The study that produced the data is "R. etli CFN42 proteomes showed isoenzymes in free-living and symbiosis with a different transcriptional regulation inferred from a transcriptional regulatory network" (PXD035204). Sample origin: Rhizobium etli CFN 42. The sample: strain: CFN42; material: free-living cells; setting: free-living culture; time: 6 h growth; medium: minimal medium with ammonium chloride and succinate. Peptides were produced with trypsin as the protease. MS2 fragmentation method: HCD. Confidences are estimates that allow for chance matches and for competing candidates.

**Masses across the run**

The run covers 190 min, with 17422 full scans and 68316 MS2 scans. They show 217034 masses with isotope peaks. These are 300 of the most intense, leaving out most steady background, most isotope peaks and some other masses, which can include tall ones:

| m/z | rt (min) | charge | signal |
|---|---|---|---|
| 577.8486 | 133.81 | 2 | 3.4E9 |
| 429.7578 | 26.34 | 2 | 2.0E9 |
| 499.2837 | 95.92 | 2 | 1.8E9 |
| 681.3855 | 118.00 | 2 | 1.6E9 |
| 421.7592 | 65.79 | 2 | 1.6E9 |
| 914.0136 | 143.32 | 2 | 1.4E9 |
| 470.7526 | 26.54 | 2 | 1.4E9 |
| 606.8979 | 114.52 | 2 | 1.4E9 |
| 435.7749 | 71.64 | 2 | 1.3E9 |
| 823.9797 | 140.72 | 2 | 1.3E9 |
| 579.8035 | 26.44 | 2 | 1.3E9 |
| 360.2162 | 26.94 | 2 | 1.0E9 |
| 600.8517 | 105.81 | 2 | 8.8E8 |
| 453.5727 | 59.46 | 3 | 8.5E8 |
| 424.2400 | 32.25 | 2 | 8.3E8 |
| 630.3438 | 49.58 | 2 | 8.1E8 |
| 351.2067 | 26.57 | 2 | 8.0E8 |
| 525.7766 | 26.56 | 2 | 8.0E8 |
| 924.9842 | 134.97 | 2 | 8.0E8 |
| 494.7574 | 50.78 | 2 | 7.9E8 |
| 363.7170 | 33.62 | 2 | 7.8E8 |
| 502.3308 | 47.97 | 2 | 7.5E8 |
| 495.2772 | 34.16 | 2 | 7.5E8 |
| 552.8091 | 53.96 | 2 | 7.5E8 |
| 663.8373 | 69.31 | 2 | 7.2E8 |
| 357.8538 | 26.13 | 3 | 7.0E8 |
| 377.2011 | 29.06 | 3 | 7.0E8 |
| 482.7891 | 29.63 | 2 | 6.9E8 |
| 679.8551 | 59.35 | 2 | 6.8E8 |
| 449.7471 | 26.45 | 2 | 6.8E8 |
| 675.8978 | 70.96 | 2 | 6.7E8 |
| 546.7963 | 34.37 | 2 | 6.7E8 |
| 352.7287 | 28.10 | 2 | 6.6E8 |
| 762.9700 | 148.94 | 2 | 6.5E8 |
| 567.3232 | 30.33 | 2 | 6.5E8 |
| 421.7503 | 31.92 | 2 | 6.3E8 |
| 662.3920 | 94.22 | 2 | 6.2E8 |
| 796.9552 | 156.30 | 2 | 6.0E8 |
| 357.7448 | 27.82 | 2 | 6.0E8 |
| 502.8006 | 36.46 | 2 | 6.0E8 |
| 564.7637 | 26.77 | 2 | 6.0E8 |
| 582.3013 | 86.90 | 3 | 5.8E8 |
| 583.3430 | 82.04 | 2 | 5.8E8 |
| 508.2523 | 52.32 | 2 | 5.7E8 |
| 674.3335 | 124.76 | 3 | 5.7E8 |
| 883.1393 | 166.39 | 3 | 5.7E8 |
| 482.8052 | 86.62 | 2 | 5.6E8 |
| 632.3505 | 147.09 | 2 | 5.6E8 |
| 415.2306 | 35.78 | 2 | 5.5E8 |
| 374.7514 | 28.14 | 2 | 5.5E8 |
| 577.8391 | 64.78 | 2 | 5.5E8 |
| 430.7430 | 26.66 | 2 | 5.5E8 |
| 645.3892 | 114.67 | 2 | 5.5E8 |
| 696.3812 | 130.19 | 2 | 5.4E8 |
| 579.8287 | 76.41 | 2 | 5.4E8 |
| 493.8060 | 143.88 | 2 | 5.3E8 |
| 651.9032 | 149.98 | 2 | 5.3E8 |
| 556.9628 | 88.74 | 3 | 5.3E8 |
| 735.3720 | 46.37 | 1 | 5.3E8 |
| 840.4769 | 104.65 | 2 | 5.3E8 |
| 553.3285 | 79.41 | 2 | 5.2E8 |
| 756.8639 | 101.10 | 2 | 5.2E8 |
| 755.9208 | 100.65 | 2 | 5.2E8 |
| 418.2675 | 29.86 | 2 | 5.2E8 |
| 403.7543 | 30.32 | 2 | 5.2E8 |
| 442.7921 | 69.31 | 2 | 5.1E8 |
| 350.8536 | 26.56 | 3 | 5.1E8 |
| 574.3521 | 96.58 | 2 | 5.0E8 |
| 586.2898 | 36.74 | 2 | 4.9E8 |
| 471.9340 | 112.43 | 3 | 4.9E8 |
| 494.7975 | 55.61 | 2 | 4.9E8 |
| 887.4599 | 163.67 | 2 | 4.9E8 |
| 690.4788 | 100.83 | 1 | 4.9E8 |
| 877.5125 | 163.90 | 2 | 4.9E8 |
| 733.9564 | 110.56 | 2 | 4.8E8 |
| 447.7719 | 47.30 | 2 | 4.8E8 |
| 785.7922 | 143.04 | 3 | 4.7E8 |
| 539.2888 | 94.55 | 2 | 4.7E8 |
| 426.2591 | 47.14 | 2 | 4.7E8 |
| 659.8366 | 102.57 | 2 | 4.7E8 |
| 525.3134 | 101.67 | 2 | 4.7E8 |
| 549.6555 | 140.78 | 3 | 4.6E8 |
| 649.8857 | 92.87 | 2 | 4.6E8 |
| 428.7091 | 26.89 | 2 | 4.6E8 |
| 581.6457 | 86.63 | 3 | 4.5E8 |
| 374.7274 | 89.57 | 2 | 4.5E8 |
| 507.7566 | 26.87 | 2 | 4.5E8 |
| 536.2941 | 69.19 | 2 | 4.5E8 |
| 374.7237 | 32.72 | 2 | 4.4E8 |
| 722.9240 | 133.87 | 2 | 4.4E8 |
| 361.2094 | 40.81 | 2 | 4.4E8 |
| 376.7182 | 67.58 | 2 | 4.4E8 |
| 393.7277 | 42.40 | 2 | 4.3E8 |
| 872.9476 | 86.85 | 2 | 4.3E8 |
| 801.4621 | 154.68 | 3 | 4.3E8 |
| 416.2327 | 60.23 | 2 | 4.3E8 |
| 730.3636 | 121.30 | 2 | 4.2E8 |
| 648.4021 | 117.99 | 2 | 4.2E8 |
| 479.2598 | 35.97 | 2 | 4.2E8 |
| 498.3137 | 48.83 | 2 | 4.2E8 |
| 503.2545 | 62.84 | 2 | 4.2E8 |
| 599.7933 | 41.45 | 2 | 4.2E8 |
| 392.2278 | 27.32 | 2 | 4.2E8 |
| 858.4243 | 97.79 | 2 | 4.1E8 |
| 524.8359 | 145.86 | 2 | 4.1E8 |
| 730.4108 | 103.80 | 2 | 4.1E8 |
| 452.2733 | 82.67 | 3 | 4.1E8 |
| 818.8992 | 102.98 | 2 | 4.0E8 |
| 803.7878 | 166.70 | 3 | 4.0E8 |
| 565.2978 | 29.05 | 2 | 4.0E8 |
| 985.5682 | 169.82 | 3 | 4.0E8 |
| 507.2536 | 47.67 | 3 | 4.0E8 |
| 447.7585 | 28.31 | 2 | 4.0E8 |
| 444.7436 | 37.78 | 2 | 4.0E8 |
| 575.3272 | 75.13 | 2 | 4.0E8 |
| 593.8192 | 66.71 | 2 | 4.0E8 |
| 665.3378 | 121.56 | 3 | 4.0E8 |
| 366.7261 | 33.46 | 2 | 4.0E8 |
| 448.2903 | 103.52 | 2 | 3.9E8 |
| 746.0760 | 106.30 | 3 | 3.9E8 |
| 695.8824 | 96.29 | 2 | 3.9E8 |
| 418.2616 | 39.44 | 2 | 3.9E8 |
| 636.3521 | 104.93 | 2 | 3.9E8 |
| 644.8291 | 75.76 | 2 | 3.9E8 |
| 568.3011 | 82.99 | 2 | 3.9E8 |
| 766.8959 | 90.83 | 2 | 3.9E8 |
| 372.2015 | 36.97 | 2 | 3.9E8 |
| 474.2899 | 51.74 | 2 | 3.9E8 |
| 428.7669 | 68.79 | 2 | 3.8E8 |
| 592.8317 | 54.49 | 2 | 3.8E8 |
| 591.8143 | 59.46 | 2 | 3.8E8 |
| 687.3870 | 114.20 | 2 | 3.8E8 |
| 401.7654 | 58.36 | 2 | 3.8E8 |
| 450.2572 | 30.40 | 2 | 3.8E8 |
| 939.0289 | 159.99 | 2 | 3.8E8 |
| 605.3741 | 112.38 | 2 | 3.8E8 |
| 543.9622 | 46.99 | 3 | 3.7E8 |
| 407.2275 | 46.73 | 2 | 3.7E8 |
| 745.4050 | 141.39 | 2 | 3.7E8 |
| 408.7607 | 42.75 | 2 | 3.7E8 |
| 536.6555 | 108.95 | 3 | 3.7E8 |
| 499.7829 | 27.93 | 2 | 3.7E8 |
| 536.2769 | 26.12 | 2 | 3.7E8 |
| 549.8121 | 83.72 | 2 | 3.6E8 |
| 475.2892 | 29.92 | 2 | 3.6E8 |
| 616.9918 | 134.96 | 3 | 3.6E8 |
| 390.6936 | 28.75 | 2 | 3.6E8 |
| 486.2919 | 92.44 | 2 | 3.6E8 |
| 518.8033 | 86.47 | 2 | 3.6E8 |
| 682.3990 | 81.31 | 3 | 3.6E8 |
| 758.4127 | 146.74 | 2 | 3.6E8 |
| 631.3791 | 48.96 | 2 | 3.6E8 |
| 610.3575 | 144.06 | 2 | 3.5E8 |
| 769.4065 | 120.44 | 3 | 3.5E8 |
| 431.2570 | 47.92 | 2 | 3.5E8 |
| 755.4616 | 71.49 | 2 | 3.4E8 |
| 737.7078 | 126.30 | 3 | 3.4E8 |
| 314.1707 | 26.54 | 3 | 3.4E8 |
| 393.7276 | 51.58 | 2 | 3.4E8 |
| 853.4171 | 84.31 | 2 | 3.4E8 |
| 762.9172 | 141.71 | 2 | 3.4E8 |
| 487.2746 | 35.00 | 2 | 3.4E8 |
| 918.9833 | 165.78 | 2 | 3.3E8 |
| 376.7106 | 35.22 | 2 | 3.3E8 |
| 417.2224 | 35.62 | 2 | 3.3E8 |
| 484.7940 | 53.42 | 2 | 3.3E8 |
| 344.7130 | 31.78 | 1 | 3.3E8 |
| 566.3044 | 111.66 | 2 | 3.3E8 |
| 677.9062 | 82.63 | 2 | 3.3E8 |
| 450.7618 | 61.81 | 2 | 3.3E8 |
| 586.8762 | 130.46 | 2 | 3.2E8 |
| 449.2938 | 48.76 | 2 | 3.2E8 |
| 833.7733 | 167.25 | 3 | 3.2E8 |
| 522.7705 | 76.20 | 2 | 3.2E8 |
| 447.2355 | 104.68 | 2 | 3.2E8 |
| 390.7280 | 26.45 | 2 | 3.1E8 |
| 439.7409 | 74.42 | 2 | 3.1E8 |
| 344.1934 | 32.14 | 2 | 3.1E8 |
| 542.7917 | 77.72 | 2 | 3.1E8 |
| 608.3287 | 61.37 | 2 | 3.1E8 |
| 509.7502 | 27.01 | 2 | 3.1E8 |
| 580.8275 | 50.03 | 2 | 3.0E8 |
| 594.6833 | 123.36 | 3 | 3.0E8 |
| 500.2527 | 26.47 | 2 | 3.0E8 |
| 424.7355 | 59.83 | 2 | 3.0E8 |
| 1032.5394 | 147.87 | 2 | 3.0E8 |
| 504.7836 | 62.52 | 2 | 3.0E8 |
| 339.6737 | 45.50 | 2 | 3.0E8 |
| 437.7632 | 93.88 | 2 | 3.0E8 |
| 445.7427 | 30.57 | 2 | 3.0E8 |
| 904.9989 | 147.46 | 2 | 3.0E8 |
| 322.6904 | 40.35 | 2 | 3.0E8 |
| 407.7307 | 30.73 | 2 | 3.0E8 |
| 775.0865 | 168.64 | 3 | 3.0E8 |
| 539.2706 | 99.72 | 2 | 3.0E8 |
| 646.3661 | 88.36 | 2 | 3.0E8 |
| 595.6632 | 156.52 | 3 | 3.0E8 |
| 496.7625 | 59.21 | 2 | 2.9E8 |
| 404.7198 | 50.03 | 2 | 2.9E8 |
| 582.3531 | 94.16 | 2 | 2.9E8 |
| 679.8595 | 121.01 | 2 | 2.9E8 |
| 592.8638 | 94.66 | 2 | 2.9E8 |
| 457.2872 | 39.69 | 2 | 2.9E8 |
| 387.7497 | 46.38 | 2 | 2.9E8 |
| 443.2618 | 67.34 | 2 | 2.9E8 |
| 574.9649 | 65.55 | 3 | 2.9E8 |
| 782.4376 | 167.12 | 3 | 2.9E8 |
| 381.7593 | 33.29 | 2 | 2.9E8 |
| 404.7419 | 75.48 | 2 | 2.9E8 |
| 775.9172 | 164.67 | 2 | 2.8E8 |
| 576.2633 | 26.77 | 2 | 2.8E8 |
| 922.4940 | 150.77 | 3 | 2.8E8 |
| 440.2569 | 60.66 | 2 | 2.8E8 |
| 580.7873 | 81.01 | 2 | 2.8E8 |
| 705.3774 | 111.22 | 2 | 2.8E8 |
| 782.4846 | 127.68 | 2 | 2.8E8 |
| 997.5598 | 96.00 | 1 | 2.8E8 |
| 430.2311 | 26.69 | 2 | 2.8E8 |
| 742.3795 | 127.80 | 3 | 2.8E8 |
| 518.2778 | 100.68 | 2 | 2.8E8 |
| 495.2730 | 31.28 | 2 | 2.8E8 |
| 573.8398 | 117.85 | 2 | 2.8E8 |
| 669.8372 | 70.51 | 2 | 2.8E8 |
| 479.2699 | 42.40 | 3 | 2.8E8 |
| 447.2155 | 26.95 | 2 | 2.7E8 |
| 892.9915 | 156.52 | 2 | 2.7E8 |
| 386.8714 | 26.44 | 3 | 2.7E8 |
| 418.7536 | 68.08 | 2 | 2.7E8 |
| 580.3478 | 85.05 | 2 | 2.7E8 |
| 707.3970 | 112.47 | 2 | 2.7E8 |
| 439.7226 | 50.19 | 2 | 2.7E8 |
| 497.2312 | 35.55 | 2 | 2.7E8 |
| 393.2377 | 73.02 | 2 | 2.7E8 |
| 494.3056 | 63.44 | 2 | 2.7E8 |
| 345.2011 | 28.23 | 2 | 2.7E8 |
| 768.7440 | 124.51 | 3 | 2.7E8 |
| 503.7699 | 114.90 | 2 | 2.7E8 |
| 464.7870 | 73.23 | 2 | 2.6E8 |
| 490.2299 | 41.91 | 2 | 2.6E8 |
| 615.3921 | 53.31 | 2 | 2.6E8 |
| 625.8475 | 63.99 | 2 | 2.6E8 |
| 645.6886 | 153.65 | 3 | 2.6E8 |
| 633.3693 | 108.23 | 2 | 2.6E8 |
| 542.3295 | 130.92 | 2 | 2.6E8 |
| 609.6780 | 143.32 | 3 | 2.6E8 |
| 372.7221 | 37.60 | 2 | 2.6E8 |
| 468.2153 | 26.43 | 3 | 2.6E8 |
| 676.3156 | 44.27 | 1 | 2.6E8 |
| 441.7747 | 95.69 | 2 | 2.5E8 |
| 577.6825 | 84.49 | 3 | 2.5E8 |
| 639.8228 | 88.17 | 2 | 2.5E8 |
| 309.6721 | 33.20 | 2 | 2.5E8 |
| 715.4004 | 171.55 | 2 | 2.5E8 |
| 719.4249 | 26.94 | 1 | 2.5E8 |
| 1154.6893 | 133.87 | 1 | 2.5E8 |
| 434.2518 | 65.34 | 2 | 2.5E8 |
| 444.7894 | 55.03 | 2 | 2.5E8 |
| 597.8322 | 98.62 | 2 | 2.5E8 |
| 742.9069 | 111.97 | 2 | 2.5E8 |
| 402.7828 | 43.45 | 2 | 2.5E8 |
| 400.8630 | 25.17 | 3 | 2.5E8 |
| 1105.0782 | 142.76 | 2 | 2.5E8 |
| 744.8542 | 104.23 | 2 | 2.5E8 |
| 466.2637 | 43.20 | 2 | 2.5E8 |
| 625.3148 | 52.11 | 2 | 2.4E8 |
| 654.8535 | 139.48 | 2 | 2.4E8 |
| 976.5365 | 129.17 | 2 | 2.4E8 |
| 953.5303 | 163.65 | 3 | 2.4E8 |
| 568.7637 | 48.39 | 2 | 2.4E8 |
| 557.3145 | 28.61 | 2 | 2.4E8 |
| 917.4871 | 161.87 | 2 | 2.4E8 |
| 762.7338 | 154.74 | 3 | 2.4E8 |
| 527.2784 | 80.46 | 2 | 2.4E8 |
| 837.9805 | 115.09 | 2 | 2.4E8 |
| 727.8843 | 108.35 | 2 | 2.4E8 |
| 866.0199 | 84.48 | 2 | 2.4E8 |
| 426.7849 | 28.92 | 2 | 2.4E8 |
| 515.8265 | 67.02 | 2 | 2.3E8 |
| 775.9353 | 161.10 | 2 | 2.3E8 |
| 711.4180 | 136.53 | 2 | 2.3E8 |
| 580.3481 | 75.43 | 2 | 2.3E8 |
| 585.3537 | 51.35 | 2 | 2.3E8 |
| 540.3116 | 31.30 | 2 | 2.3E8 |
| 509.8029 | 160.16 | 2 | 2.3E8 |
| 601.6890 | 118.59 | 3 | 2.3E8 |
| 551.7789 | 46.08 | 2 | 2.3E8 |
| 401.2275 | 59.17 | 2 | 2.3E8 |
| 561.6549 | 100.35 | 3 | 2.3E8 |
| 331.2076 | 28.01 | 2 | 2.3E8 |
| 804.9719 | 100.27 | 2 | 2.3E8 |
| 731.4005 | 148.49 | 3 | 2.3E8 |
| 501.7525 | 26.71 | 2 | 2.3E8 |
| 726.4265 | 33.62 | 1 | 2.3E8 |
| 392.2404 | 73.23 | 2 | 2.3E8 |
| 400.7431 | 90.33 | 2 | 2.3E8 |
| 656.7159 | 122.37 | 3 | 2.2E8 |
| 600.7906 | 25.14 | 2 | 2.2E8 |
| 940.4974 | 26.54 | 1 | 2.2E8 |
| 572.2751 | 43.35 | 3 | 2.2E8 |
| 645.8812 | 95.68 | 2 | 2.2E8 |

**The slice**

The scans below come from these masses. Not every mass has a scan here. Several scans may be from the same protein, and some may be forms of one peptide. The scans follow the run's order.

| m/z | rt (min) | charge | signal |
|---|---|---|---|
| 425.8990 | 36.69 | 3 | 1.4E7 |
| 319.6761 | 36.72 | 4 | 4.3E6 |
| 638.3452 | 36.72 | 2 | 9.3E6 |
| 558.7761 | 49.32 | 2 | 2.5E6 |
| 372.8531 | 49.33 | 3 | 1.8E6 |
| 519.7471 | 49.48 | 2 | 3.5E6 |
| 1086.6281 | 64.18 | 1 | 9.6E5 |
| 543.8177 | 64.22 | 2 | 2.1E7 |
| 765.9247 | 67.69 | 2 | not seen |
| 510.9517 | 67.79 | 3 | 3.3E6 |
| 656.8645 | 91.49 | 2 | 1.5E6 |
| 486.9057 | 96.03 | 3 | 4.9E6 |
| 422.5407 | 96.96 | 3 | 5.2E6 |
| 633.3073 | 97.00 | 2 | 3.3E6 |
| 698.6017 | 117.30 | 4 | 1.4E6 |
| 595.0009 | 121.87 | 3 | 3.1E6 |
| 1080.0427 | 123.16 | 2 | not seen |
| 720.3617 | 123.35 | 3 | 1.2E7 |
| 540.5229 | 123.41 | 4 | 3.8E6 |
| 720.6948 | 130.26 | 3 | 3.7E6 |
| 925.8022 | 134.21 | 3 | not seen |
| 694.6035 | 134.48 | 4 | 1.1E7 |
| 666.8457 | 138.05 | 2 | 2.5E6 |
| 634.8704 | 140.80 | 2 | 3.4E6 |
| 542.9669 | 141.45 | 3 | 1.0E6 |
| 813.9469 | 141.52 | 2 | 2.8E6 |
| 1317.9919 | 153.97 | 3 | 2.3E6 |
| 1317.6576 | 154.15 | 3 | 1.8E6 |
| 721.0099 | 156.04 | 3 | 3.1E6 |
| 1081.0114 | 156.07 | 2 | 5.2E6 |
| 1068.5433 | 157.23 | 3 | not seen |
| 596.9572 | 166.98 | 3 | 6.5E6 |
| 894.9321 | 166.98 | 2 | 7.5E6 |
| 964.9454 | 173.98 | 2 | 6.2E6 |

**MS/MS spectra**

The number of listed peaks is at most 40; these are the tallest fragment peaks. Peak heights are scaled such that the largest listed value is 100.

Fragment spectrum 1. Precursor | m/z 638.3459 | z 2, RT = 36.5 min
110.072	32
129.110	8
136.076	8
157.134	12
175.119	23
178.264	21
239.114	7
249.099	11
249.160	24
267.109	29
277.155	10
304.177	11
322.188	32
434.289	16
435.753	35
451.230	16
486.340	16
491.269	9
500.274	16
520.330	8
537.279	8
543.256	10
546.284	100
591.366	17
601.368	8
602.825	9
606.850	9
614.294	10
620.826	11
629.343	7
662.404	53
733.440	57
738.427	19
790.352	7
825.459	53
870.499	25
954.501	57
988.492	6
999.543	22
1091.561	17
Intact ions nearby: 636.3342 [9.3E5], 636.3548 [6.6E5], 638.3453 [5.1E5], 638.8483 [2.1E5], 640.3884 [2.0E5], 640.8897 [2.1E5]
Assignment: AIHESHDVVIR, secure, 99%
Explained peaks: 110.07 = immonium H | 157.13 = a2 | 175.12 = y1 | 239.11 = int(HE-CO) | 249.10 = int(HE-H2O) | 267.11 = int(HE) | 304.18 = b3-H2O | 322.19 = b3 | 451.23 = b4 | 486.34 = y4 | 537.28 = y9-H2O++ | 546.28 = y9++ | 601.37 = y5 | 602.83 = y10++ | 629.34 = prec-H2O++ | 738.43 = y6 | 790.35 = b7 | 825.46 = y7 | 954.50 = y8 | 988.49 = b9 | 1091.56 = y9

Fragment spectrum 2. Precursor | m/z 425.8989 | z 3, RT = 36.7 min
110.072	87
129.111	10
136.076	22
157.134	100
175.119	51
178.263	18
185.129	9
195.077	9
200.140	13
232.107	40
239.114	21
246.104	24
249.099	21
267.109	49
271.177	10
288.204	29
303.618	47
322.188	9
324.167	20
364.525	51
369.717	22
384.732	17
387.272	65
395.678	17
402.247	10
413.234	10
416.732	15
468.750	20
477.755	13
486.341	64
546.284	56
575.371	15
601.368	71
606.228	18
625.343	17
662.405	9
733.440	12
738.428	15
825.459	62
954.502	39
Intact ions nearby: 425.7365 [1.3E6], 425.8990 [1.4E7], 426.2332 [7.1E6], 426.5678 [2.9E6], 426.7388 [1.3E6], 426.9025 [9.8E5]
Same neutral mass as scan 1, at another charge and at about the same time. Recurring here: that scan's b3, y1, y4, y5, y6, y7, y8 and y9++.
Assignment: AIHESHDVVIR, secure, 99%
Explained peaks: 110.07 = immonium H | 157.13 = a2 | 175.12 = y1 | 185.13 = b2 | 239.11 = int(HE-CO) | 249.10 = int(HE-H2O) | 267.11 = int(HE) | 271.18 = y2-NH3 | 288.20 = y2 | 322.19 = b3 | 364.53 = y9+++ | 369.72 = y6++ | 387.27 = y3 | 395.68 = b7++ | 413.23 = y7++ | 468.75 = y8-H2O++ | 477.76 = y8++ | 486.34 = y4 | 546.28 = y9++ | 601.37 = y5 | 738.43 = y6 | 825.46 = y7 | 954.50 = y8

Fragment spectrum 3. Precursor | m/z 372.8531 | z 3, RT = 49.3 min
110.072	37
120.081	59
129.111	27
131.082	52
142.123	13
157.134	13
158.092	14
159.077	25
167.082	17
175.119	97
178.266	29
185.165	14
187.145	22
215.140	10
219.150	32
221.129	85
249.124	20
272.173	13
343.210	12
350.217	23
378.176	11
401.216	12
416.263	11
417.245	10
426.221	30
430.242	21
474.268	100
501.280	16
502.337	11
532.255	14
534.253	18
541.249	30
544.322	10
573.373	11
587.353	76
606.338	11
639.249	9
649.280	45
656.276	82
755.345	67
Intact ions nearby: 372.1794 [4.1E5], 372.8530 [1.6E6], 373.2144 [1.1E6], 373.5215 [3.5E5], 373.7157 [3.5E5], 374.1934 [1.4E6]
Assignment: ITFVDDNHR, secure, 99%
Explained peaks: 110.07 = immonium H | 120.08 = immonium F | 158.09 = y1-NH3 | 175.12 = y1 | 187.15 = a2 | 215.14 = b2 | 378.18 = y6++ | 426.22 = y3 | 541.25 = y4 | 639.25 = y5-NH3 | 656.28 = y5 | 755.35 = y6

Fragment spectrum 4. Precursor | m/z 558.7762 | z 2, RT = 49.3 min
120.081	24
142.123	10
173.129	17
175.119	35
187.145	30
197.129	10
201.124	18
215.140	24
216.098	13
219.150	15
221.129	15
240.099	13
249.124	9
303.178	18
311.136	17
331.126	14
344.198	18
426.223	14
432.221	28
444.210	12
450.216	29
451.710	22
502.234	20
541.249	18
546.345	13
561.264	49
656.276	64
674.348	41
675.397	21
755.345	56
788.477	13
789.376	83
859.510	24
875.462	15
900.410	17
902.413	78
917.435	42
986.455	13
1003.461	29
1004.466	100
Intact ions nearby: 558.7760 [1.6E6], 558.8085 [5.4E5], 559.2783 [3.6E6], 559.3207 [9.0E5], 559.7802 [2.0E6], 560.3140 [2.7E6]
The same neutral mass as scan 3, at another charge and at about the same time. The peaks in common include scan 3's b2, y1, y3, y4, y5 and y6.
Assignment: ITFVDDNHR, secure, 99%
Explained peaks: 120.08 = immonium F | 175.12 = y1 | 187.15 = a2 | 197.13 = b2-H2O | 215.14 = b2 | 221.13 = int(TF-CO) | 249.12 = int(TF) | 344.20 = b3-H2O | 426.22 = y3 | 451.71 = y7++ | 502.23 = y8++ | 541.25 = y4 | 656.28 = y5 | 755.35 = y6 | 902.41 = y7 | 1003.46 = y8
Further peaks fit a co-eluting peptide: ISQDLEEAGR, 2+, precursor 559.28. Ions: 201.12 = b2 | 303.18 = y3 | 432.22 = y4 | 444.21 = b4 | 561.26 = y5 | 674.35 = y6 | 789.38 = y7 | 917.44 = y8 | 1004.47 = y9

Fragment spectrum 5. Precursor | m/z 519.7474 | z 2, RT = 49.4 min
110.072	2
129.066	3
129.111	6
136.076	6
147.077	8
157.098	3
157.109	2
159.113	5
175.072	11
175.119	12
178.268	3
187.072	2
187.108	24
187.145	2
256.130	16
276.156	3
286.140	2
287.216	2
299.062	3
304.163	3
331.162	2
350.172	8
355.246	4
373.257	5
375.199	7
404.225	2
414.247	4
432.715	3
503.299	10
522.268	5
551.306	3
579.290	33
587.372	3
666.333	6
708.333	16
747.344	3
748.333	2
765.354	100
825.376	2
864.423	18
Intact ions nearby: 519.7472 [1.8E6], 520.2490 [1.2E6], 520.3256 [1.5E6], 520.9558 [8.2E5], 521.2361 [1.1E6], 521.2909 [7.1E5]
Assignment: SSVGEGFAER, secure, 99%
Explained peaks: 147.08 = a2 | 157.10 = int(VG) | 157.11 = y1-H2O | 159.11 = int(SV-CO) | 175.07 = b2 | 175.12 = y1 | 187.07 = int(GE) | 187.11 = int(SV) | 256.13 = b3-H2O | 286.14 = int(VGE) | 304.16 = y2 | 331.16 = b4 | 375.20 = y3 | 432.72 = y8++ | 522.27 = y4 | 579.29 = y5 | 708.33 = y6 | 747.34 = y7-H2O | 748.33 = y7-NH3 | 765.35 = y7 | 864.42 = y8

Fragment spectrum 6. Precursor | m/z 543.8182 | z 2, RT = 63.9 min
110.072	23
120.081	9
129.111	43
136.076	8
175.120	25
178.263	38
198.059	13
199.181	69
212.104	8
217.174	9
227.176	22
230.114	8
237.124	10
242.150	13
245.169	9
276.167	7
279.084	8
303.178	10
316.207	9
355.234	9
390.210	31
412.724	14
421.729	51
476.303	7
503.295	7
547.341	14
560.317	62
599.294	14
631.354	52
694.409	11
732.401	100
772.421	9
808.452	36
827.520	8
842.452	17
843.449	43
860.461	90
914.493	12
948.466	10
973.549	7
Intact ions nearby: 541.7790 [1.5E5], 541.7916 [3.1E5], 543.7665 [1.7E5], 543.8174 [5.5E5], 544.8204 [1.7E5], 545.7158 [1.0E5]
Assignment: LLQTAGINTR, secure, 99%
Explained peaks: 175.12 = y1 | 199.18 = a2 | 212.10 = int(QT-H2O) | 227.18 = b2 | 230.11 = int(QT) | 242.15 = int(LQ) | 276.17 = y2 | 355.23 = b3 | 390.21 = y3 | 421.73 = y8-H2O++ | 503.30 = y4 | 560.32 = y5 | 631.35 = y6 | 732.40 = y7 | 842.45 = y8-H2O | 860.46 = y8 | 973.55 = y9

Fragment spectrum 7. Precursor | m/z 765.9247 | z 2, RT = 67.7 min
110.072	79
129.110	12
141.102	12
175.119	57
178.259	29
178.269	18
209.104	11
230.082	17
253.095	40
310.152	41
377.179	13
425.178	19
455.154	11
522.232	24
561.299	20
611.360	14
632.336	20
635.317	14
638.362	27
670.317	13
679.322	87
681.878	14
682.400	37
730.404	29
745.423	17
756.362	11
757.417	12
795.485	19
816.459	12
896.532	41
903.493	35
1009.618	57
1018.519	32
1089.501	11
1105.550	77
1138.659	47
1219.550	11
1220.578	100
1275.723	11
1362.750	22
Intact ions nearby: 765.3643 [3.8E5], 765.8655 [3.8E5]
Assignment: APSHELTIAHSVLR, secure, 99%
Explained peaks: 110.07 = immonium H | 141.10 = a2 | 175.12 = y1 | 209.10 = int(AH) | 522.23 = b5 | 611.36 = y5 | 635.32 = b6 | 638.36 = y11++ | 681.88 = y12++ | 682.40 = y6 | 730.40 = y13++ | 757.42 = prec-NH3++ | 795.49 = y7 | 896.53 = y8 | 1009.62 = y9 | 1138.66 = y10 | 1275.72 = y11 | 1362.75 = y12

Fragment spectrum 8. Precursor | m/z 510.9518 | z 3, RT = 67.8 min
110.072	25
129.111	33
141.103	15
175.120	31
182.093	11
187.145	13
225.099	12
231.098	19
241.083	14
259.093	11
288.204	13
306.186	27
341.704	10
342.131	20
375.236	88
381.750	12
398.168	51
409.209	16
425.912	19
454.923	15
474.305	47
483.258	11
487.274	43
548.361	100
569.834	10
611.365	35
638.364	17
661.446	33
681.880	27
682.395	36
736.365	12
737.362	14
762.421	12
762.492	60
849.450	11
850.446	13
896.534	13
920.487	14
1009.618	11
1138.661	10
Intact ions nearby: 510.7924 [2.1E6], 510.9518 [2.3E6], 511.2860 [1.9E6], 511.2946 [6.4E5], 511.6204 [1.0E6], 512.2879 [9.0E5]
Same neutral mass as scan 7, at another charge and at about the same time. Shared peaks include scan 7's y1, y5, y6, y8, y9, y10, y11++ and y12++.
Assignment: APSHELTIAHSVLR, secure, 99%
Explained peaks: 110.07 = immonium H | 141.10 = a2 | 175.12 = y1 | 288.20 = y2 | 306.19 = y5++ | 341.70 = y6++ | 425.91 = y11+++ | 454.92 = y12+++ | 474.31 = y4 | 487.27 = y13+++ | 569.83 = y10++ | 611.37 = y5 | 638.36 = y11++ | 681.88 = y12++ | 682.40 = y6 | 736.37 = b7 | 849.45 = b8 | 896.53 = y8 | 920.49 = b9 | 1009.62 = y9 | 1138.66 = y10

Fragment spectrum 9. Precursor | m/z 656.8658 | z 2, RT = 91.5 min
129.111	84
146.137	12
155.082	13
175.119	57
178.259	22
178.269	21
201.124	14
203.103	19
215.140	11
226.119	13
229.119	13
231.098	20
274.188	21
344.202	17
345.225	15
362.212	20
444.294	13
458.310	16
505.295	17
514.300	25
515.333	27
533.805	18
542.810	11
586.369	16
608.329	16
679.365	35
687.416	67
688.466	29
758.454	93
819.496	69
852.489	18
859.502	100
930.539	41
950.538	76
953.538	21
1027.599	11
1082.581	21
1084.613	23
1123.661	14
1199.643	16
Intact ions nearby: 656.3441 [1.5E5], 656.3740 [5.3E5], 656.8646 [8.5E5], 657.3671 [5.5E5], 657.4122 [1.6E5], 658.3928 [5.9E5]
Assignment: LDGPATATQLAVR, secure, 99%
Explained peaks: 155.08 = int(GP) | 175.12 = y1 | 201.12 = a2 | 226.12 = int(GPA) | 229.12 = b2 | 274.19 = y2 | 345.23 = y3 | 458.31 = y4 | 505.30 = y10-H2O++ | 514.30 = y10++ | 533.81 = y11-H2O++ | 542.81 = y11++ | 586.37 = y5 | 687.42 = y6 | 758.45 = y7 | 859.50 = y8 | 930.54 = y9 | 1027.60 = y10 | 1084.61 = y11 | 1199.64 = y12

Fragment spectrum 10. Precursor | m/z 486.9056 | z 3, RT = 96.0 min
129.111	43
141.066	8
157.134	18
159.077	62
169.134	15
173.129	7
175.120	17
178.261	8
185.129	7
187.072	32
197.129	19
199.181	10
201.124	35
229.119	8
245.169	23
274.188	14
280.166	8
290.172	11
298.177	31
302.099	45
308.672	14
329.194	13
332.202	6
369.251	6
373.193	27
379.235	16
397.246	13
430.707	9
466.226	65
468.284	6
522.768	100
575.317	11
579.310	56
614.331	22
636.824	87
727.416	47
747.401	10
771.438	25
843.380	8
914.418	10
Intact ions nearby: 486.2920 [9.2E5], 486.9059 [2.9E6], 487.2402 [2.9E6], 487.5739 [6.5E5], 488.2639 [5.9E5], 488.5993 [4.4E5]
Assignment: DADLLADEMRPGR, secure, 99%
Explained peaks: 157.13 = int(LA-CO) | 159.08 = a2 | 175.12 = y1 | 185.13 = int(LA) | 187.07 = b2 | 201.12 = int(DL-CO) | 229.12 = int(DL) | 302.10 = b3 | 308.67 = y5++ | 329.19 = y3 | 373.19 = y6++ | 430.71 = y7++ | 466.23 = y8++ | 522.77 = y9++ | 579.31 = y10++ | 636.82 = y11++ | 843.38 = b8 | 914.42 = y8-NH3

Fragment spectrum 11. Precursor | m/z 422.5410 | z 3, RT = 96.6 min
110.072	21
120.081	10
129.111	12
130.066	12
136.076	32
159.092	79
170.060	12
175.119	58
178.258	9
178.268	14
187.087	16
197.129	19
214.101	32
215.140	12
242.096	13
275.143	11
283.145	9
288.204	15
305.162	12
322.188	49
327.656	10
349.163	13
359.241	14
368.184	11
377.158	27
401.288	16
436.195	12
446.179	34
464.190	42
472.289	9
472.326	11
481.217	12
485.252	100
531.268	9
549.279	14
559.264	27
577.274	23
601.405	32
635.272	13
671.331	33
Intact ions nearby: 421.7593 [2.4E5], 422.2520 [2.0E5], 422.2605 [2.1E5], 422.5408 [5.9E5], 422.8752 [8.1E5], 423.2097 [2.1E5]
Assignment: EGAHSIWYFR, probable, 90%
Explained peaks: 110.07 = immonium H | 120.08 = immonium F | 136.08 = immonium Y | 159.09 = immonium W | 175.12 = y1 | 305.16 = y2-NH3 | 322.19 = y2 | 327.66 = y4-NH3++ | 377.16 = b4-H2O | 464.19 = b5-H2O | 485.25 = y3 | 531.27 = y8-H2O++ | 577.27 = b6-H2O | 671.33 = y4

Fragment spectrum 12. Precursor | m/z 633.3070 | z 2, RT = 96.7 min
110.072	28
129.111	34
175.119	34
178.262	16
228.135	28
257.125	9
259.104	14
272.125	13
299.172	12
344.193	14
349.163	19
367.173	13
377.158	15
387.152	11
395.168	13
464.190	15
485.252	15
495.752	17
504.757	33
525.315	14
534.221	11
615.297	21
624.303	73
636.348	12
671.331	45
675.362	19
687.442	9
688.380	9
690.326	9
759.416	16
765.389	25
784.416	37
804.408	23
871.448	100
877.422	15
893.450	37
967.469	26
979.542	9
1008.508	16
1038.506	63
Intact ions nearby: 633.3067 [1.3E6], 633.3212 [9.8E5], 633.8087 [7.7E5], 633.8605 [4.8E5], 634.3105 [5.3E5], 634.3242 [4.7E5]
The same neutral mass as scan 11, in a different charge state and at about the same time. Shared peaks include scan 11's y1, y3 and y4.
Assignment: EGAHSIWYFR, secure, 99%
Explained peaks: 110.07 = immonium H | 175.12 = y1 | 367.17 = a4 | 377.16 = b4-H2O | 395.17 = b4 | 464.19 = b5-H2O | 485.25 = y3 | 495.75 = y7-H2O++ | 504.76 = y7++ | 624.30 = prec-H2O++ | 671.33 = y4 | 784.42 = y5 | 871.45 = y6 | 1008.51 = y7
Further peaks fit a co-eluting peptide: VQAYEGVC[+57.0215]IAR, 2+, precursor 633.32. Ions: 228.14 = b2 | 299.17 = b3 | 675.36 = y6 | 804.41 = y7 | 967.47 = y8 | 1038.51 = y9

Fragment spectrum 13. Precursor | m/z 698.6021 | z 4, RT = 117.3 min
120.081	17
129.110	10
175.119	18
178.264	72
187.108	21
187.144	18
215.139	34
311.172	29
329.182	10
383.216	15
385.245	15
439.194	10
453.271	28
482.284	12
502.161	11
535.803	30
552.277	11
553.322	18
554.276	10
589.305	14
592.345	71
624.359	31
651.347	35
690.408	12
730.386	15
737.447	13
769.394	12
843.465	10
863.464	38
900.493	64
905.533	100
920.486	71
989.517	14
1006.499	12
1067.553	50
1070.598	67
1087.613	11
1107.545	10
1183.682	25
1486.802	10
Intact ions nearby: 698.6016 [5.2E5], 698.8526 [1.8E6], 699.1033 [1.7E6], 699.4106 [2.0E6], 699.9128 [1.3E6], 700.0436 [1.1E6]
Assignment: IVHTEAPGSNTFEM[+15.9949]QDIPAIAAVAHR, probable, 90%
Explained peaks: 120.08 = immonium F | 175.12 = y1 | 383.22 = y3 | 439.19 = int(HTEA) | 453.27 = y9++ | 482.28 = y4 | 553.32 = y5 | 554.28 = b11++ | 624.36 = y6 | 651.35 = b6 | 730.39 = b7-H2O | 737.45 = y7 | 769.39 = y14++ | 905.53 = y9 | 1006.50 = b10 | 1107.55 = b11
Further peaks fit a co-eluting peptide: VTQFGPTIDVYR, 2+, precursor 698.37. Ions: 329.18 = b3 | 552.28 = y4 | 863.46 = y7 | 920.49 = y8 | 1067.55 = y9

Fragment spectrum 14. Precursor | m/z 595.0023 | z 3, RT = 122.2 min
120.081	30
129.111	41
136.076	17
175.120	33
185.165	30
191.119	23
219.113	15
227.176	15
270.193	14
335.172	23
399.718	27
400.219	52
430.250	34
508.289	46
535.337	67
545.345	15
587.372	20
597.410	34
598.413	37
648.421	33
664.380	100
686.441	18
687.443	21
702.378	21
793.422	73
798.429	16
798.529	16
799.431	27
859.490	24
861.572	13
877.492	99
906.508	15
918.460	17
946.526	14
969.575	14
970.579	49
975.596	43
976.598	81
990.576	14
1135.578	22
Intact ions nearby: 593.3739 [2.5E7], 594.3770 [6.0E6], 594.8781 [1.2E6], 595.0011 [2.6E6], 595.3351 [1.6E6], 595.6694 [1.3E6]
Assignment: RLPPAIGGDLEGVYVAR, secure, 99%
Explained peaks: 136.08 = immonium Y | 175.12 = y1 | 270.19 = b2 | 508.29 = y4 | 535.34 = b5 | 648.42 = b6 | 664.38 = y6 | 793.42 = y7 | 877.49 = b9 | 906.51 = y8 | 990.58 = b10 | 1135.58 = y11

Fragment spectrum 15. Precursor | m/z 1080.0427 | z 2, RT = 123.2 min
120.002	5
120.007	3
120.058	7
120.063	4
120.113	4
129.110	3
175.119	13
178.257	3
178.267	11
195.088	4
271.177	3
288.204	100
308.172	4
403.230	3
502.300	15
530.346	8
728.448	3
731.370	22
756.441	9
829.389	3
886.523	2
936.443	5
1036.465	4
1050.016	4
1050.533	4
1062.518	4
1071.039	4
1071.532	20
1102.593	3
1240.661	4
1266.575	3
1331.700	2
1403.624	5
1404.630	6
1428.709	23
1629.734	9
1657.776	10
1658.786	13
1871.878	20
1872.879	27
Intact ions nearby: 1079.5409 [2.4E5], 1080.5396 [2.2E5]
Assignment: LLFRPEHWYADNDVDLR, secure, 99%
Explained peaks: 175.12 = y1 | 271.18 = y2-NH3 | 288.20 = y2 | 403.23 = y3 | 502.30 = y4 | 530.35 = b4 | 728.45 = a6 | 731.37 = y6 | 756.44 = b6 | 829.39 = b13++ | 936.44 = b15++ | 1071.04 = prec-H2O++ | 1071.53 = prec-NH3++ | 1266.58 = y10 | 1403.62 = y11 | 1404.63 = y11 iso1 | 1428.71 = b11 | 1629.73 = y13 | 1657.78 = b13 | 1658.79 = b13 iso1 | 1871.88 = b15 | 1872.88 = b15 iso1

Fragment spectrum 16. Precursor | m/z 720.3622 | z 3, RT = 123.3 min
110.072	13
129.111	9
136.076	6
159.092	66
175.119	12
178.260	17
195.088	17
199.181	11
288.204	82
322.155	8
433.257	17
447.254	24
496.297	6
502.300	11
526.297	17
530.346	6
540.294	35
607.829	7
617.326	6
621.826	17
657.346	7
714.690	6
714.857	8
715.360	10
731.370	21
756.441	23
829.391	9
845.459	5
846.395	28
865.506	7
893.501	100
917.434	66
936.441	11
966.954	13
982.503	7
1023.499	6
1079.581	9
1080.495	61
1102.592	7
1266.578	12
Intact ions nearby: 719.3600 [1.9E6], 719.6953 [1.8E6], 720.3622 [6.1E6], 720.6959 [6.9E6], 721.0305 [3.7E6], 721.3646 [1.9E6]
Same neutral mass as scan 15, at another charge and at about the same time. Recurring here: that scan's b6, b13++, b15++, y1, y2, y4, y6 and y10.
Assignment: LLFRPEHWYADNDVDLR, secure, 99%
Explained peaks: 110.07 = immonium H | 136.08 = immonium Y | 159.09 = immonium W | 175.12 = y1 | 199.18 = a2 | 288.20 = y2 | 447.25 = b7++ | 502.30 = y4 | 530.35 = b4 | 540.29 = b8++ | 617.33 = y5 | 621.83 = b9++ | 657.35 = b10++ | 714.69 = prec-NH3+++ | 714.86 = b11++ | 715.36 = b11++ iso1 | 731.37 = y6 | 756.44 = b6 | 829.39 = b13++ | 846.40 = y7 | 865.51 = a7 | 893.50 = b7 | 917.43 = y8 | 936.44 = b15++ | 966.95 = y15++ | 1023.50 = y16++ | 1079.58 = b8 | 1080.50 = y9 | 1266.58 = y10

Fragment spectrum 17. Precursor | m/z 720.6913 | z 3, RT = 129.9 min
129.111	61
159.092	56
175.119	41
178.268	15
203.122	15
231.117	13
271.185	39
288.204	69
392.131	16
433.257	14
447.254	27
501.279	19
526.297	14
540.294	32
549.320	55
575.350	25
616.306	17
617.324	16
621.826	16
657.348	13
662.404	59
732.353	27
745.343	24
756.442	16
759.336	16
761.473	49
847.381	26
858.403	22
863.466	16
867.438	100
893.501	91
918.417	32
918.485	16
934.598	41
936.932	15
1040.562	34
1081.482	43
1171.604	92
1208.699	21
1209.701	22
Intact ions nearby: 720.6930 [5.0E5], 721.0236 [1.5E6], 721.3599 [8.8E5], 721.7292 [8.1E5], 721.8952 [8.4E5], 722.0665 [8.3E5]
Compared with scan 15, this peptide measures about 0.98 Da heavier. Recurring here: that scan's b6, y1 and y2. Moved by the same mass, divided by the ion's charge: that scan's b15++ to 936.93, y6 to 732.35.
Assignment: LLFRPEHWYADN[+0.9840]DVDLR, secure, 99%
Explained peaks: 159.09 = immonium W | 175.12 = y1 | 288.20 = y2 | 447.25 = b7++ | 540.29 = b8++ | 617.32 = y5 | 621.83 = b9++ | 657.35 = b10++ | 732.35 = y6 | 756.44 = b6 | 847.38 = y7 | 893.50 = b7 | 918.42 = y8 | 936.93 = b15++ | 1081.48 = y9

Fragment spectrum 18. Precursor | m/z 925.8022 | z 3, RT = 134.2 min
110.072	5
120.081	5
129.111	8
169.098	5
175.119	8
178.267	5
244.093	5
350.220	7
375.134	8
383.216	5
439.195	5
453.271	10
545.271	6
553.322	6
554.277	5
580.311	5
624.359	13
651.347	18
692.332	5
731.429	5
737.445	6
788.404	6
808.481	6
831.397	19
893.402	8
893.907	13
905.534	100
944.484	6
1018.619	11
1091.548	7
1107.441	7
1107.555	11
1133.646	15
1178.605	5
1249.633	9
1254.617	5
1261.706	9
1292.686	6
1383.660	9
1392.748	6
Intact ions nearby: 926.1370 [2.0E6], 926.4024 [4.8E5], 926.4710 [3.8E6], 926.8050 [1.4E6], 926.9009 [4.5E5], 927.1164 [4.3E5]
Compared with scan 13, this peptide measures about 15.99 Da lighter. Shared peaks include scan 13's b11++, y1, y3, y5, y6, y7, y9 and y9++.
Assignment: IVHTEAPGSNTFEMQDIPAIAAVAHR, secure, 99%
Explained peaks: 110.07 = immonium H | 120.08 = immonium F | 169.10 = int(AP) | 175.12 = y1 | 244.09 = int(QD) | 350.22 = b3 | 375.13 = int(MQD) | 383.22 = y3 | 439.20 = int(HTEA) | 453.27 = y9++ | 545.27 = b11-H2O++ | 553.32 = y5 | 554.28 = b11++ | 580.31 = b5 | 624.36 = y6 | 651.35 = b6 | 692.33 = b13++ | 737.45 = y7 | 808.48 = y8 | 905.53 = y9 | 1018.62 = y10 | 1107.56 = b11 | 1133.65 = y11 | 1254.62 = b12 | 1261.71 = y12 | 1383.66 = b13 | 1392.75 = y13

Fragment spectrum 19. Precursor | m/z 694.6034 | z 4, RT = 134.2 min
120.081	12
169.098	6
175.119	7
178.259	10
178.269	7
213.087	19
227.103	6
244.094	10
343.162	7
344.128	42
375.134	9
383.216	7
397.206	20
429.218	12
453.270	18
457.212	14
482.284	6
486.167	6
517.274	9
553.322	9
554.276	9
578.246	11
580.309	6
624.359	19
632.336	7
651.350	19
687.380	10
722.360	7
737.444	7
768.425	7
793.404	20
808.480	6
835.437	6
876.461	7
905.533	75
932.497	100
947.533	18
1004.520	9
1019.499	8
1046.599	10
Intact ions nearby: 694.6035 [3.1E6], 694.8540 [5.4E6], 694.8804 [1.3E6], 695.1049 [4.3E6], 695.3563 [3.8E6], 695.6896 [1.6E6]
Same neutral mass as scan 18, in a different charge state and at about the same time. The peaks in common include that scan's y1, y3, y5, y6, y7, y8, y9 and y9++.
Assignment: IVHTEAPGSNTFEMQDIPAIAAVAHR, probable, 90%
Explained peaks: 120.08 = immonium F | 175.12 = y1 | 375.13 = int(MQD) | 383.22 = y3 | 453.27 = y9++ | 482.28 = y4 | 553.32 = y5 | 554.28 = b11++ | 580.31 = b5 | 624.36 = y6 | 651.35 = b6 | 737.44 = y7 | 808.48 = y8 | 905.53 = y9

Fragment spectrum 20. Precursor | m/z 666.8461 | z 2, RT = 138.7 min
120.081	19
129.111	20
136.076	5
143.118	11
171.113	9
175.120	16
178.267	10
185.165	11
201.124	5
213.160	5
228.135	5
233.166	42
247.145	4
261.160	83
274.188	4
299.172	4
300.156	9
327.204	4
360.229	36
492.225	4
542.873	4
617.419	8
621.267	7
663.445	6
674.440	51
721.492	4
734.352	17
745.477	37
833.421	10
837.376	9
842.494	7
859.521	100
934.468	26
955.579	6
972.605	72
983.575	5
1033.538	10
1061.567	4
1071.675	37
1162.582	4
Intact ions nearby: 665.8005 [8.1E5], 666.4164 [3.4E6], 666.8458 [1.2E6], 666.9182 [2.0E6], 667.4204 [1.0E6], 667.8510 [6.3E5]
Assignment: GLEVTVIEMADR, secure, 99%
Explained peaks: 143.12 = a2 | 171.11 = b2 | 175.12 = y1 | 300.16 = b3 | 492.23 = y4 | 621.27 = y5 | 734.35 = y6 | 833.42 = y7 | 934.47 = y8 | 1033.54 = y9 | 1162.58 = y10

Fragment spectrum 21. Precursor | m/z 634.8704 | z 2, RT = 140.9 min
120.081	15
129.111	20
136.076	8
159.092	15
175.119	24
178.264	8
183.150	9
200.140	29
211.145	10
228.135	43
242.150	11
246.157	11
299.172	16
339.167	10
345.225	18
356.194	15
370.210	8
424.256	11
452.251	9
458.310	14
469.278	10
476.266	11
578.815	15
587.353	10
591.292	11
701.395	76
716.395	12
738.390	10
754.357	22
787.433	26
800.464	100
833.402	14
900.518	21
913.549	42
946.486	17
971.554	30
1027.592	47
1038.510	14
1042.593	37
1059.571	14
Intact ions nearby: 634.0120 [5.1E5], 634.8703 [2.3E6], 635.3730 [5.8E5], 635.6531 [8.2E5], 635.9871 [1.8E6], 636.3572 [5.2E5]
Assignment: GALNLVNEIGIR, secure, 99%
Explained peaks: 175.12 = y1 | 200.14 = int(LN-CO) | 228.14 = int(LN) | 242.15 = b3 | 299.17 = int(ALN) | 339.17 = b4-NH3 | 345.23 = y3 | 356.19 = b4 | 452.25 = b5-NH3 | 458.31 = y4 | 469.28 = b5 | 587.35 = y5 | 701.40 = y6 | 800.46 = y7 | 913.55 = y8 | 1027.59 = y9

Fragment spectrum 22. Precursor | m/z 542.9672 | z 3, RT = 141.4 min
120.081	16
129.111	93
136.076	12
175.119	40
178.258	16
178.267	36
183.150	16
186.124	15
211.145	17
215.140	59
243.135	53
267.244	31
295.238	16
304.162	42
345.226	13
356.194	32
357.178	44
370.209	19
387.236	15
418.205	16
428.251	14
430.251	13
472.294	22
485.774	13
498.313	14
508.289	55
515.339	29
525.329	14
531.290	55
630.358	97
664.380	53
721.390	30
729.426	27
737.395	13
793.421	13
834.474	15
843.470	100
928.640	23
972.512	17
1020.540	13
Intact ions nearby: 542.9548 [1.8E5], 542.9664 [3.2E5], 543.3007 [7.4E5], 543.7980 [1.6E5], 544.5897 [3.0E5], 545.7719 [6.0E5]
Compared with scan 14, the neutral mass is about 156.11 Da lighter. Shared peaks include that scan's y1, y4, y6 and y7. Shifted by that mass: that scan's b9 to 721.39 (b8 here), b10 to 834.47 (b9 here).
Assignment: LPPAIGGDLEGVYVAR, secure, 99%
Explained peaks: 136.08 = immonium Y | 175.12 = y1 | 183.15 = a2 | 211.15 = b2 | 345.23 = y3 | 508.29 = y4 | 664.38 = y6 | 721.39 = b8 | 793.42 = y7 | 834.47 = b9 | 1020.54 = b11

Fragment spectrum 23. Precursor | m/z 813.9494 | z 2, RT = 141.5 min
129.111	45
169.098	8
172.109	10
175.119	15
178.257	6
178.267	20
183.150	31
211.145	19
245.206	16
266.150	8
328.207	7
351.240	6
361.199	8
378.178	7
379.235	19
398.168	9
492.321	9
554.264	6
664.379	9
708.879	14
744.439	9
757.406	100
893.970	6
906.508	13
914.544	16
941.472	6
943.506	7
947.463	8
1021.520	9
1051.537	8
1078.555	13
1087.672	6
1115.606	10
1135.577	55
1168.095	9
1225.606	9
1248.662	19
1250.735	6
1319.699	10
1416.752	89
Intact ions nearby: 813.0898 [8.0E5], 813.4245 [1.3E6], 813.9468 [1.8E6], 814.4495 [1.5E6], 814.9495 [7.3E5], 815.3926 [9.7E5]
Same neutral mass as scan 22, at another charge and at about the same time. Shared peaks include scan 22's b2, y1 and y6.
Assignment: LPPAIGGDLEGVYVAR, secure, 99%
Explained peaks: 169.10 = int(PA) | 175.12 = y1 | 183.15 = a2 | 211.15 = b2 | 266.15 = int(PPA) | 351.24 = a4 | 379.24 = b4 | 492.32 = b5 | 664.38 = y6 | 708.88 = y14++ | 757.41 = y15++ | 906.51 = y8 | 1078.56 = y10 | 1135.58 = y11 | 1248.66 = y12 | 1319.70 = y13 | 1416.75 = y14

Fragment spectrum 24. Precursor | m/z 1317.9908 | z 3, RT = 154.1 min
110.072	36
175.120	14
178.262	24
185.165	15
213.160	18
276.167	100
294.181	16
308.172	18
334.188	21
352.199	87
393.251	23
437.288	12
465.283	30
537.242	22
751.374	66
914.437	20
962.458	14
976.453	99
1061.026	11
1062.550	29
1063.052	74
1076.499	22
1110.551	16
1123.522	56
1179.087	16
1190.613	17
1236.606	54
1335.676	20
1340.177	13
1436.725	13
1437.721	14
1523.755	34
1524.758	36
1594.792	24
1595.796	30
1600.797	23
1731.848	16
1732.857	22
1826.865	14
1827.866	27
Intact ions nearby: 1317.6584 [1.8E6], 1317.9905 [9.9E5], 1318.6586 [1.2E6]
Assignment: LTHIGNDPFNYHGFVN[+0.9840]PPVVHASTVLFPNAATMDTR at M+1, favoured, 70% or LTHIGNDPFN[+0.9840]YHGFVNPPVVHASTVLFPNAATMDTR at M+1, outside chance, 10% or LTHIGNDPFNYHGFVNPPVVHASTVLFPNAATMDTR at M+2, outside chance, 5%
Explained peaks for the first candidate: 110.07 = immonium H | 175.12 = y1 | 185.17 = int(VL-CO) | 213.16 = int(VL) | 276.17 = y2 | 294.18 = int(PPV) | 308.17 = int(HIG) | 334.19 = b3-H2O | 352.20 = b3 | 393.25 = int(PPVV) | 437.29 = a4 | 465.28 = b4 | 751.37 = b7 | 914.44 = b16++ | 976.45 = y9 | 1062.55 = y20++ | 1063.05 = y20++ iso1 | 1110.55 = b20++ | 1123.52 = y10 | 1179.09 = b21++ | 1236.61 = y11 | 1335.68 = y12 | 1340.18 = y25++ | 1436.73 = y13 | 1437.72 = y13 iso1 | 1523.76 = y14 | 1524.76 = y14 iso1 | 1594.79 = y15 | 1595.80 = y15 iso1 | 1600.80 = y29++ | 1731.85 = y16 | 1732.86 = y16 iso1

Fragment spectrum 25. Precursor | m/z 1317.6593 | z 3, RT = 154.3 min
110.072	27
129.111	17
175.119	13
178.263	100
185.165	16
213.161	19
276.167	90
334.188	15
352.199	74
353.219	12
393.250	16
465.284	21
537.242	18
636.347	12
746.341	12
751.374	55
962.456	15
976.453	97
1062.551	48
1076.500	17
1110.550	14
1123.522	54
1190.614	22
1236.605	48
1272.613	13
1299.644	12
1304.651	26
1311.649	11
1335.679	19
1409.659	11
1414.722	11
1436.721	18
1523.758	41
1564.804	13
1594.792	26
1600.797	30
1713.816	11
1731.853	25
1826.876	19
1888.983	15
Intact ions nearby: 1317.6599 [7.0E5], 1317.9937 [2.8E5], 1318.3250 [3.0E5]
Assignment: LTHIGNDPFNYHGFVNPPVVHASTVLFPNAATMDTR at M+1, probable, 95% or LTHIGNDPFNYHGFVN[+0.9840]PPVVHASTVLFPNAATMDTR, outside chance, 5%
Explained peaks for the first candidate: 110.07 = immonium H | 175.12 = y1 | 185.17 = int(VL-CO) | 213.16 = int(VL) | 276.17 = y2 | 334.19 = b3-H2O | 352.20 = b3 | 393.25 = int(PPVV) | 465.28 = b4 | 636.35 = b6 | 751.37 = b7 | 962.46 = b17++ | 976.45 = y9 | 1062.55 = y20++ | 1123.52 = y10 | 1236.61 = y11 | 1272.61 = b11 | 1311.65 = prec-NH3+++ | 1335.68 = y12 | 1409.66 = b12 | 1436.72 = y13 | 1523.76 = y14 | 1594.79 = y15 | 1731.85 = y16 | 1826.88 = b16

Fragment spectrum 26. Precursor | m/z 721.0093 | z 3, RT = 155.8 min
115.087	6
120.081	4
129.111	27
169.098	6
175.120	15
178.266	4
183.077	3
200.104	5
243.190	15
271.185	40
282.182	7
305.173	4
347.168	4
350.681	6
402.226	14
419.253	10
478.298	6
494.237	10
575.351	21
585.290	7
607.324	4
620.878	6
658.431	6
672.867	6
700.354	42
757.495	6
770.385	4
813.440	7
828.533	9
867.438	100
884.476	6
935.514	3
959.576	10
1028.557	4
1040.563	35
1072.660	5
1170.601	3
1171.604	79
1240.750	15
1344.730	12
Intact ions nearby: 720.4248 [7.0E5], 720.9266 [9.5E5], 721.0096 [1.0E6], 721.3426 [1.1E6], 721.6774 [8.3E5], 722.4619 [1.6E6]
Assignment: TSDPAIFAAGDC[+57.0215]AALPWQGGR, probable, 90%
Explained peaks: 120.08 = immonium F | 175.12 = y1 | 200.10 = int(AAG) | 282.18 = int(PAI) | 350.68 = y6++ | 585.29 = b6 | 700.35 = y6 | 813.44 = y7 | 884.48 = y8

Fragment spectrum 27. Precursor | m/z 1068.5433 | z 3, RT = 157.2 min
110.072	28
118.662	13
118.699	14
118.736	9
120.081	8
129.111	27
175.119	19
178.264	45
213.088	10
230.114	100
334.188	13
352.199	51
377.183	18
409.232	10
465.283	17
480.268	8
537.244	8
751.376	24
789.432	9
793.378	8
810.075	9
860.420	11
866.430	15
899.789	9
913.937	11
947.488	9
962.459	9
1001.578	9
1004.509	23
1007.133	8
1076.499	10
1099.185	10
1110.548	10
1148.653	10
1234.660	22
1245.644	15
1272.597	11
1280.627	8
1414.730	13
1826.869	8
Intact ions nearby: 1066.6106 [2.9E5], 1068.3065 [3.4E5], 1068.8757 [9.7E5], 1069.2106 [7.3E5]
Assignment: LTHIGNDPFNYHGFVNPPVVHASTVLFPN, probable, 90%
Explained peaks: 110.07 = immonium H | 120.08 = immonium F | 213.09 = y2-NH3 | 230.11 = y2 | 334.19 = b3-H2O | 352.20 = b3 | 377.18 = y3 | 465.28 = b4 | 751.38 = b7 | 913.94 = b16++ | 962.46 = b17++ | 1272.60 = b11 | 1826.87 = b16

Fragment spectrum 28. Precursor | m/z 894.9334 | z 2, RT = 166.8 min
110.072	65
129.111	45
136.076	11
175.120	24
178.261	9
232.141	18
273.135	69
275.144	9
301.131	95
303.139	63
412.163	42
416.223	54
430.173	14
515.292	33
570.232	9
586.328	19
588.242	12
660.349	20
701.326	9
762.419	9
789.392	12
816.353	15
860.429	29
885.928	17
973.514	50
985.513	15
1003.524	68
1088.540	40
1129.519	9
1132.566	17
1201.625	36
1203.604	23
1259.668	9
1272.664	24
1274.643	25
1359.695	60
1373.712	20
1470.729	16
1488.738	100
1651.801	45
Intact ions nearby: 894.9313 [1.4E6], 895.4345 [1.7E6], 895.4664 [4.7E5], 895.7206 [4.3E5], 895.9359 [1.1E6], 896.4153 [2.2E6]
Assignment: HYESALDIAEWLEGR, secure, 99%
Explained peaks: 110.07 = immonium H | 136.08 = immonium Y | 175.12 = y1 | 232.14 = y2 | 273.14 = a2 | 301.13 = b2 | 412.16 = b3-H2O | 430.17 = b3 | 570.23 = b5-H2O | 588.24 = b5 | 660.35 = y5 | 701.33 = b6 | 789.39 = y6 | 816.35 = b7 | 860.43 = y7 | 885.93 = prec-H2O++ | 973.51 = y8 | 1088.54 = y9 | 1129.52 = b10 | 1201.63 = y10 | 1272.66 = y11 | 1359.70 = y12 | 1470.73 = y13-H2O | 1488.74 = y13 | 1651.80 = y14

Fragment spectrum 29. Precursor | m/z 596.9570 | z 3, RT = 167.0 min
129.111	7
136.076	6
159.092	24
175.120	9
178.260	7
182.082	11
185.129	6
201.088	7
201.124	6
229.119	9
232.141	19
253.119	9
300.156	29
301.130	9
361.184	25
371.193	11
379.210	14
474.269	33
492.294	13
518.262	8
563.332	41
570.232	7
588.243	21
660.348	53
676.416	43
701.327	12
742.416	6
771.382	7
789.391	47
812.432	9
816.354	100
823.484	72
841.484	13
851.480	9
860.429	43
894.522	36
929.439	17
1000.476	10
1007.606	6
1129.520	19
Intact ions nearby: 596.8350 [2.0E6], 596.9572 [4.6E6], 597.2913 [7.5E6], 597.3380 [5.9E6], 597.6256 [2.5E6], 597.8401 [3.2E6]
The same neutral mass as scan 28, at another charge and at about the same time. The peaks in common include that scan's b6, b7, b10, y1, y2, y5, y6 and y7.
Assignment: HYESALDIAEWLEGR, secure, 99%
Explained peaks: 136.08 = immonium Y | 159.09 = immonium W | 175.12 = y1 | 185.13 = int(AL) | 201.09 = int(AE) | 201.12 = int(LD-CO) | 229.12 = int(LD) | 232.14 = y2 | 301.13 = b2 | 361.18 = y3 | 474.27 = y4 | 570.23 = b5-H2O | 588.24 = b5 | 660.35 = y5 | 701.33 = b6 | 771.38 = y6-H2O | 789.39 = y6 | 816.35 = b7 | 860.43 = y7 | 929.44 = b8 | 1000.48 = b9 | 1129.52 = b10
Further peaks fit a co-eluting peptide: ADLAFIAIGFR, 2+, precursor 597.34. Ions: 300.16 = b3 | 371.19 = b4 | 379.21 = y3 | 492.29 = y4 | 518.26 = b5 | 563.33 = y5 | 676.42 = y6 | 823.48 = y7 | 894.52 = y8 | 1007.61 = y9

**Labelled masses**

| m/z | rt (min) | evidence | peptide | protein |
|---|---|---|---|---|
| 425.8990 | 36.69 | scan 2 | AIHESHDVVIR | Probable ferredoxin reductase protein (Q2KAI5) |
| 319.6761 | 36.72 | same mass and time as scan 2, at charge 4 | AIHESHDVVIR | Probable ferredoxin reductase protein (Q2KAI5) |
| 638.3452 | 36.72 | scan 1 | AIHESHDVVIR | Probable ferredoxin reductase protein (Q2KAI5) |
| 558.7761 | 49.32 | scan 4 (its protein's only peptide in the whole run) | ITFVDDNHR | Hypothetical conserved protein (Q2KB04) (rests on one peptide) |
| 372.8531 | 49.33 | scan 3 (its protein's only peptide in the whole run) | ITFVDDNHR | Hypothetical conserved protein (Q2KB04) (rests on one peptide) |
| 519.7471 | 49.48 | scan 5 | SSVGEGFAER | Hypothetical conserved protein (Q2JZZ6) |
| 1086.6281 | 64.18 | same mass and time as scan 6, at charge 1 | LLQTAGINTR | metC |
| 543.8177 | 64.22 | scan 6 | LLQTAGINTR | metC |
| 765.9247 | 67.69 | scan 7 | APSHELTIAHSVLR | Hypothetical conserved protein (Q2JZZ6) |
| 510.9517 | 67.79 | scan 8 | APSHELTIAHSVLR | Hypothetical conserved protein (Q2JZZ6) |
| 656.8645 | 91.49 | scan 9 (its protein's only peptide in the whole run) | LDGPATATQLAVR | Transcriptional regulator protein, ArsR family (Q2K6T7) (rests on one peptide) |
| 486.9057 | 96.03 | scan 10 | DADLLADEMRPGR | Probable ferredoxin reductase protein (Q2KAI5) |
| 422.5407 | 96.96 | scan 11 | EGAHSIWYFR | Probable ferredoxin reductase protein (Q2KAI5) |
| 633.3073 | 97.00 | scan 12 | EGAHSIWYFR | Probable ferredoxin reductase protein (Q2KAI5) |
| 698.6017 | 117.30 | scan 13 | IVHTEAPGSNTFEM[+15.9949]QDIPAIAAVAHR | metC |
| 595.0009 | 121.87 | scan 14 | RLPPAIGGDLEGVYVAR | Probable ferredoxin reductase protein (Q2KAI5) |
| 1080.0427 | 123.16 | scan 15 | LLFRPEHWYADNDVDLR | Probable ferredoxin reductase protein (Q2KAI5) |
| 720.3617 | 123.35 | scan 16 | LLFRPEHWYADNDVDLR | Probable ferredoxin reductase protein (Q2KAI5) |
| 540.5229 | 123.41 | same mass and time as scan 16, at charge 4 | LLFRPEHWYADNDVDLR | Probable ferredoxin reductase protein (Q2KAI5) |
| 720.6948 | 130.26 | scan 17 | LLFRPEHWYADN[+0.9840]DVDLR | Probable ferredoxin reductase protein (Q2KAI5) |
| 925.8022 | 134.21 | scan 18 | IVHTEAPGSNTFEMQDIPAIAAVAHR | metC |
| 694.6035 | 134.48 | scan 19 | IVHTEAPGSNTFEMQDIPAIAAVAHR | metC |
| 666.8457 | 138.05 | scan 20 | GLEVTVIEMADR | Probable ferredoxin reductase protein (Q2KAI5) |
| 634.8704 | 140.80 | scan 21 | GALNLVNEIGIR | Hypothetical conserved protein (Q2JZZ6) |
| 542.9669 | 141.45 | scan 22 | LPPAIGGDLEGVYVAR | Probable ferredoxin reductase protein (Q2KAI5) |
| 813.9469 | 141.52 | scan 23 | LPPAIGGDLEGVYVAR | Probable ferredoxin reductase protein (Q2KAI5) |
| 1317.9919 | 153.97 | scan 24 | LTHIGNDPFNYHGFVN[+0.9840]PPVVHASTVLFPNAATMDTR at M+1 (uncertain) | metC |
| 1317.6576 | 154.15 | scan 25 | LTHIGNDPFNYHGFVNPPVVHASTVLFPNAATMDTR at M+1 | metC |
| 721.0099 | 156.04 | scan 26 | TSDPAIFAAGDC[+57.0215]AALPWQGGR | Probable ferredoxin reductase protein (Q2KAI5) |
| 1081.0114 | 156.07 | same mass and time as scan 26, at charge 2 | TSDPAIFAAGDC[+57.0215]AALPWQGGR | Probable ferredoxin reductase protein (Q2KAI5) |
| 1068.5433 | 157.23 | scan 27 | LTHIGNDPFNYHGFVNPPVVHASTVLFPN | metC |
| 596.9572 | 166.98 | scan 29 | HYESALDIAEWLEGR | metC |
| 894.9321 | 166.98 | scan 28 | HYESALDIAEWLEGR | metC |
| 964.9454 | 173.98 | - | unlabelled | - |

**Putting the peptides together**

- Scans 1, 2, 10, 11, 12, 14, 15, 16, 17, 20, 22, 23 and 26: 8 peptides of Probable ferredoxin reductase protein (RHE_CH01347, Q2KAI5). These scans cover residues 60-76, 114-130, 134-146, 168-179, 195-205, 268-288 and 350-359 of its 405 residues.
- Scans 5, 7, 8 and 21: 3 peptides of Hypothetical conserved protein (RHE_PE00001, Q2JZZ6). These scans cover residues 34-43, 76-89 and 353-364 of its 378 residues.
- Scans 6, 13, 18, 19, 24, 25, 27, 28 and 29: 5 peptides of Cystathionine beta-lyase protein (metC, Q2K901). These scans cover residues 7-52, 152-177 and 266-280 of its 396 residues.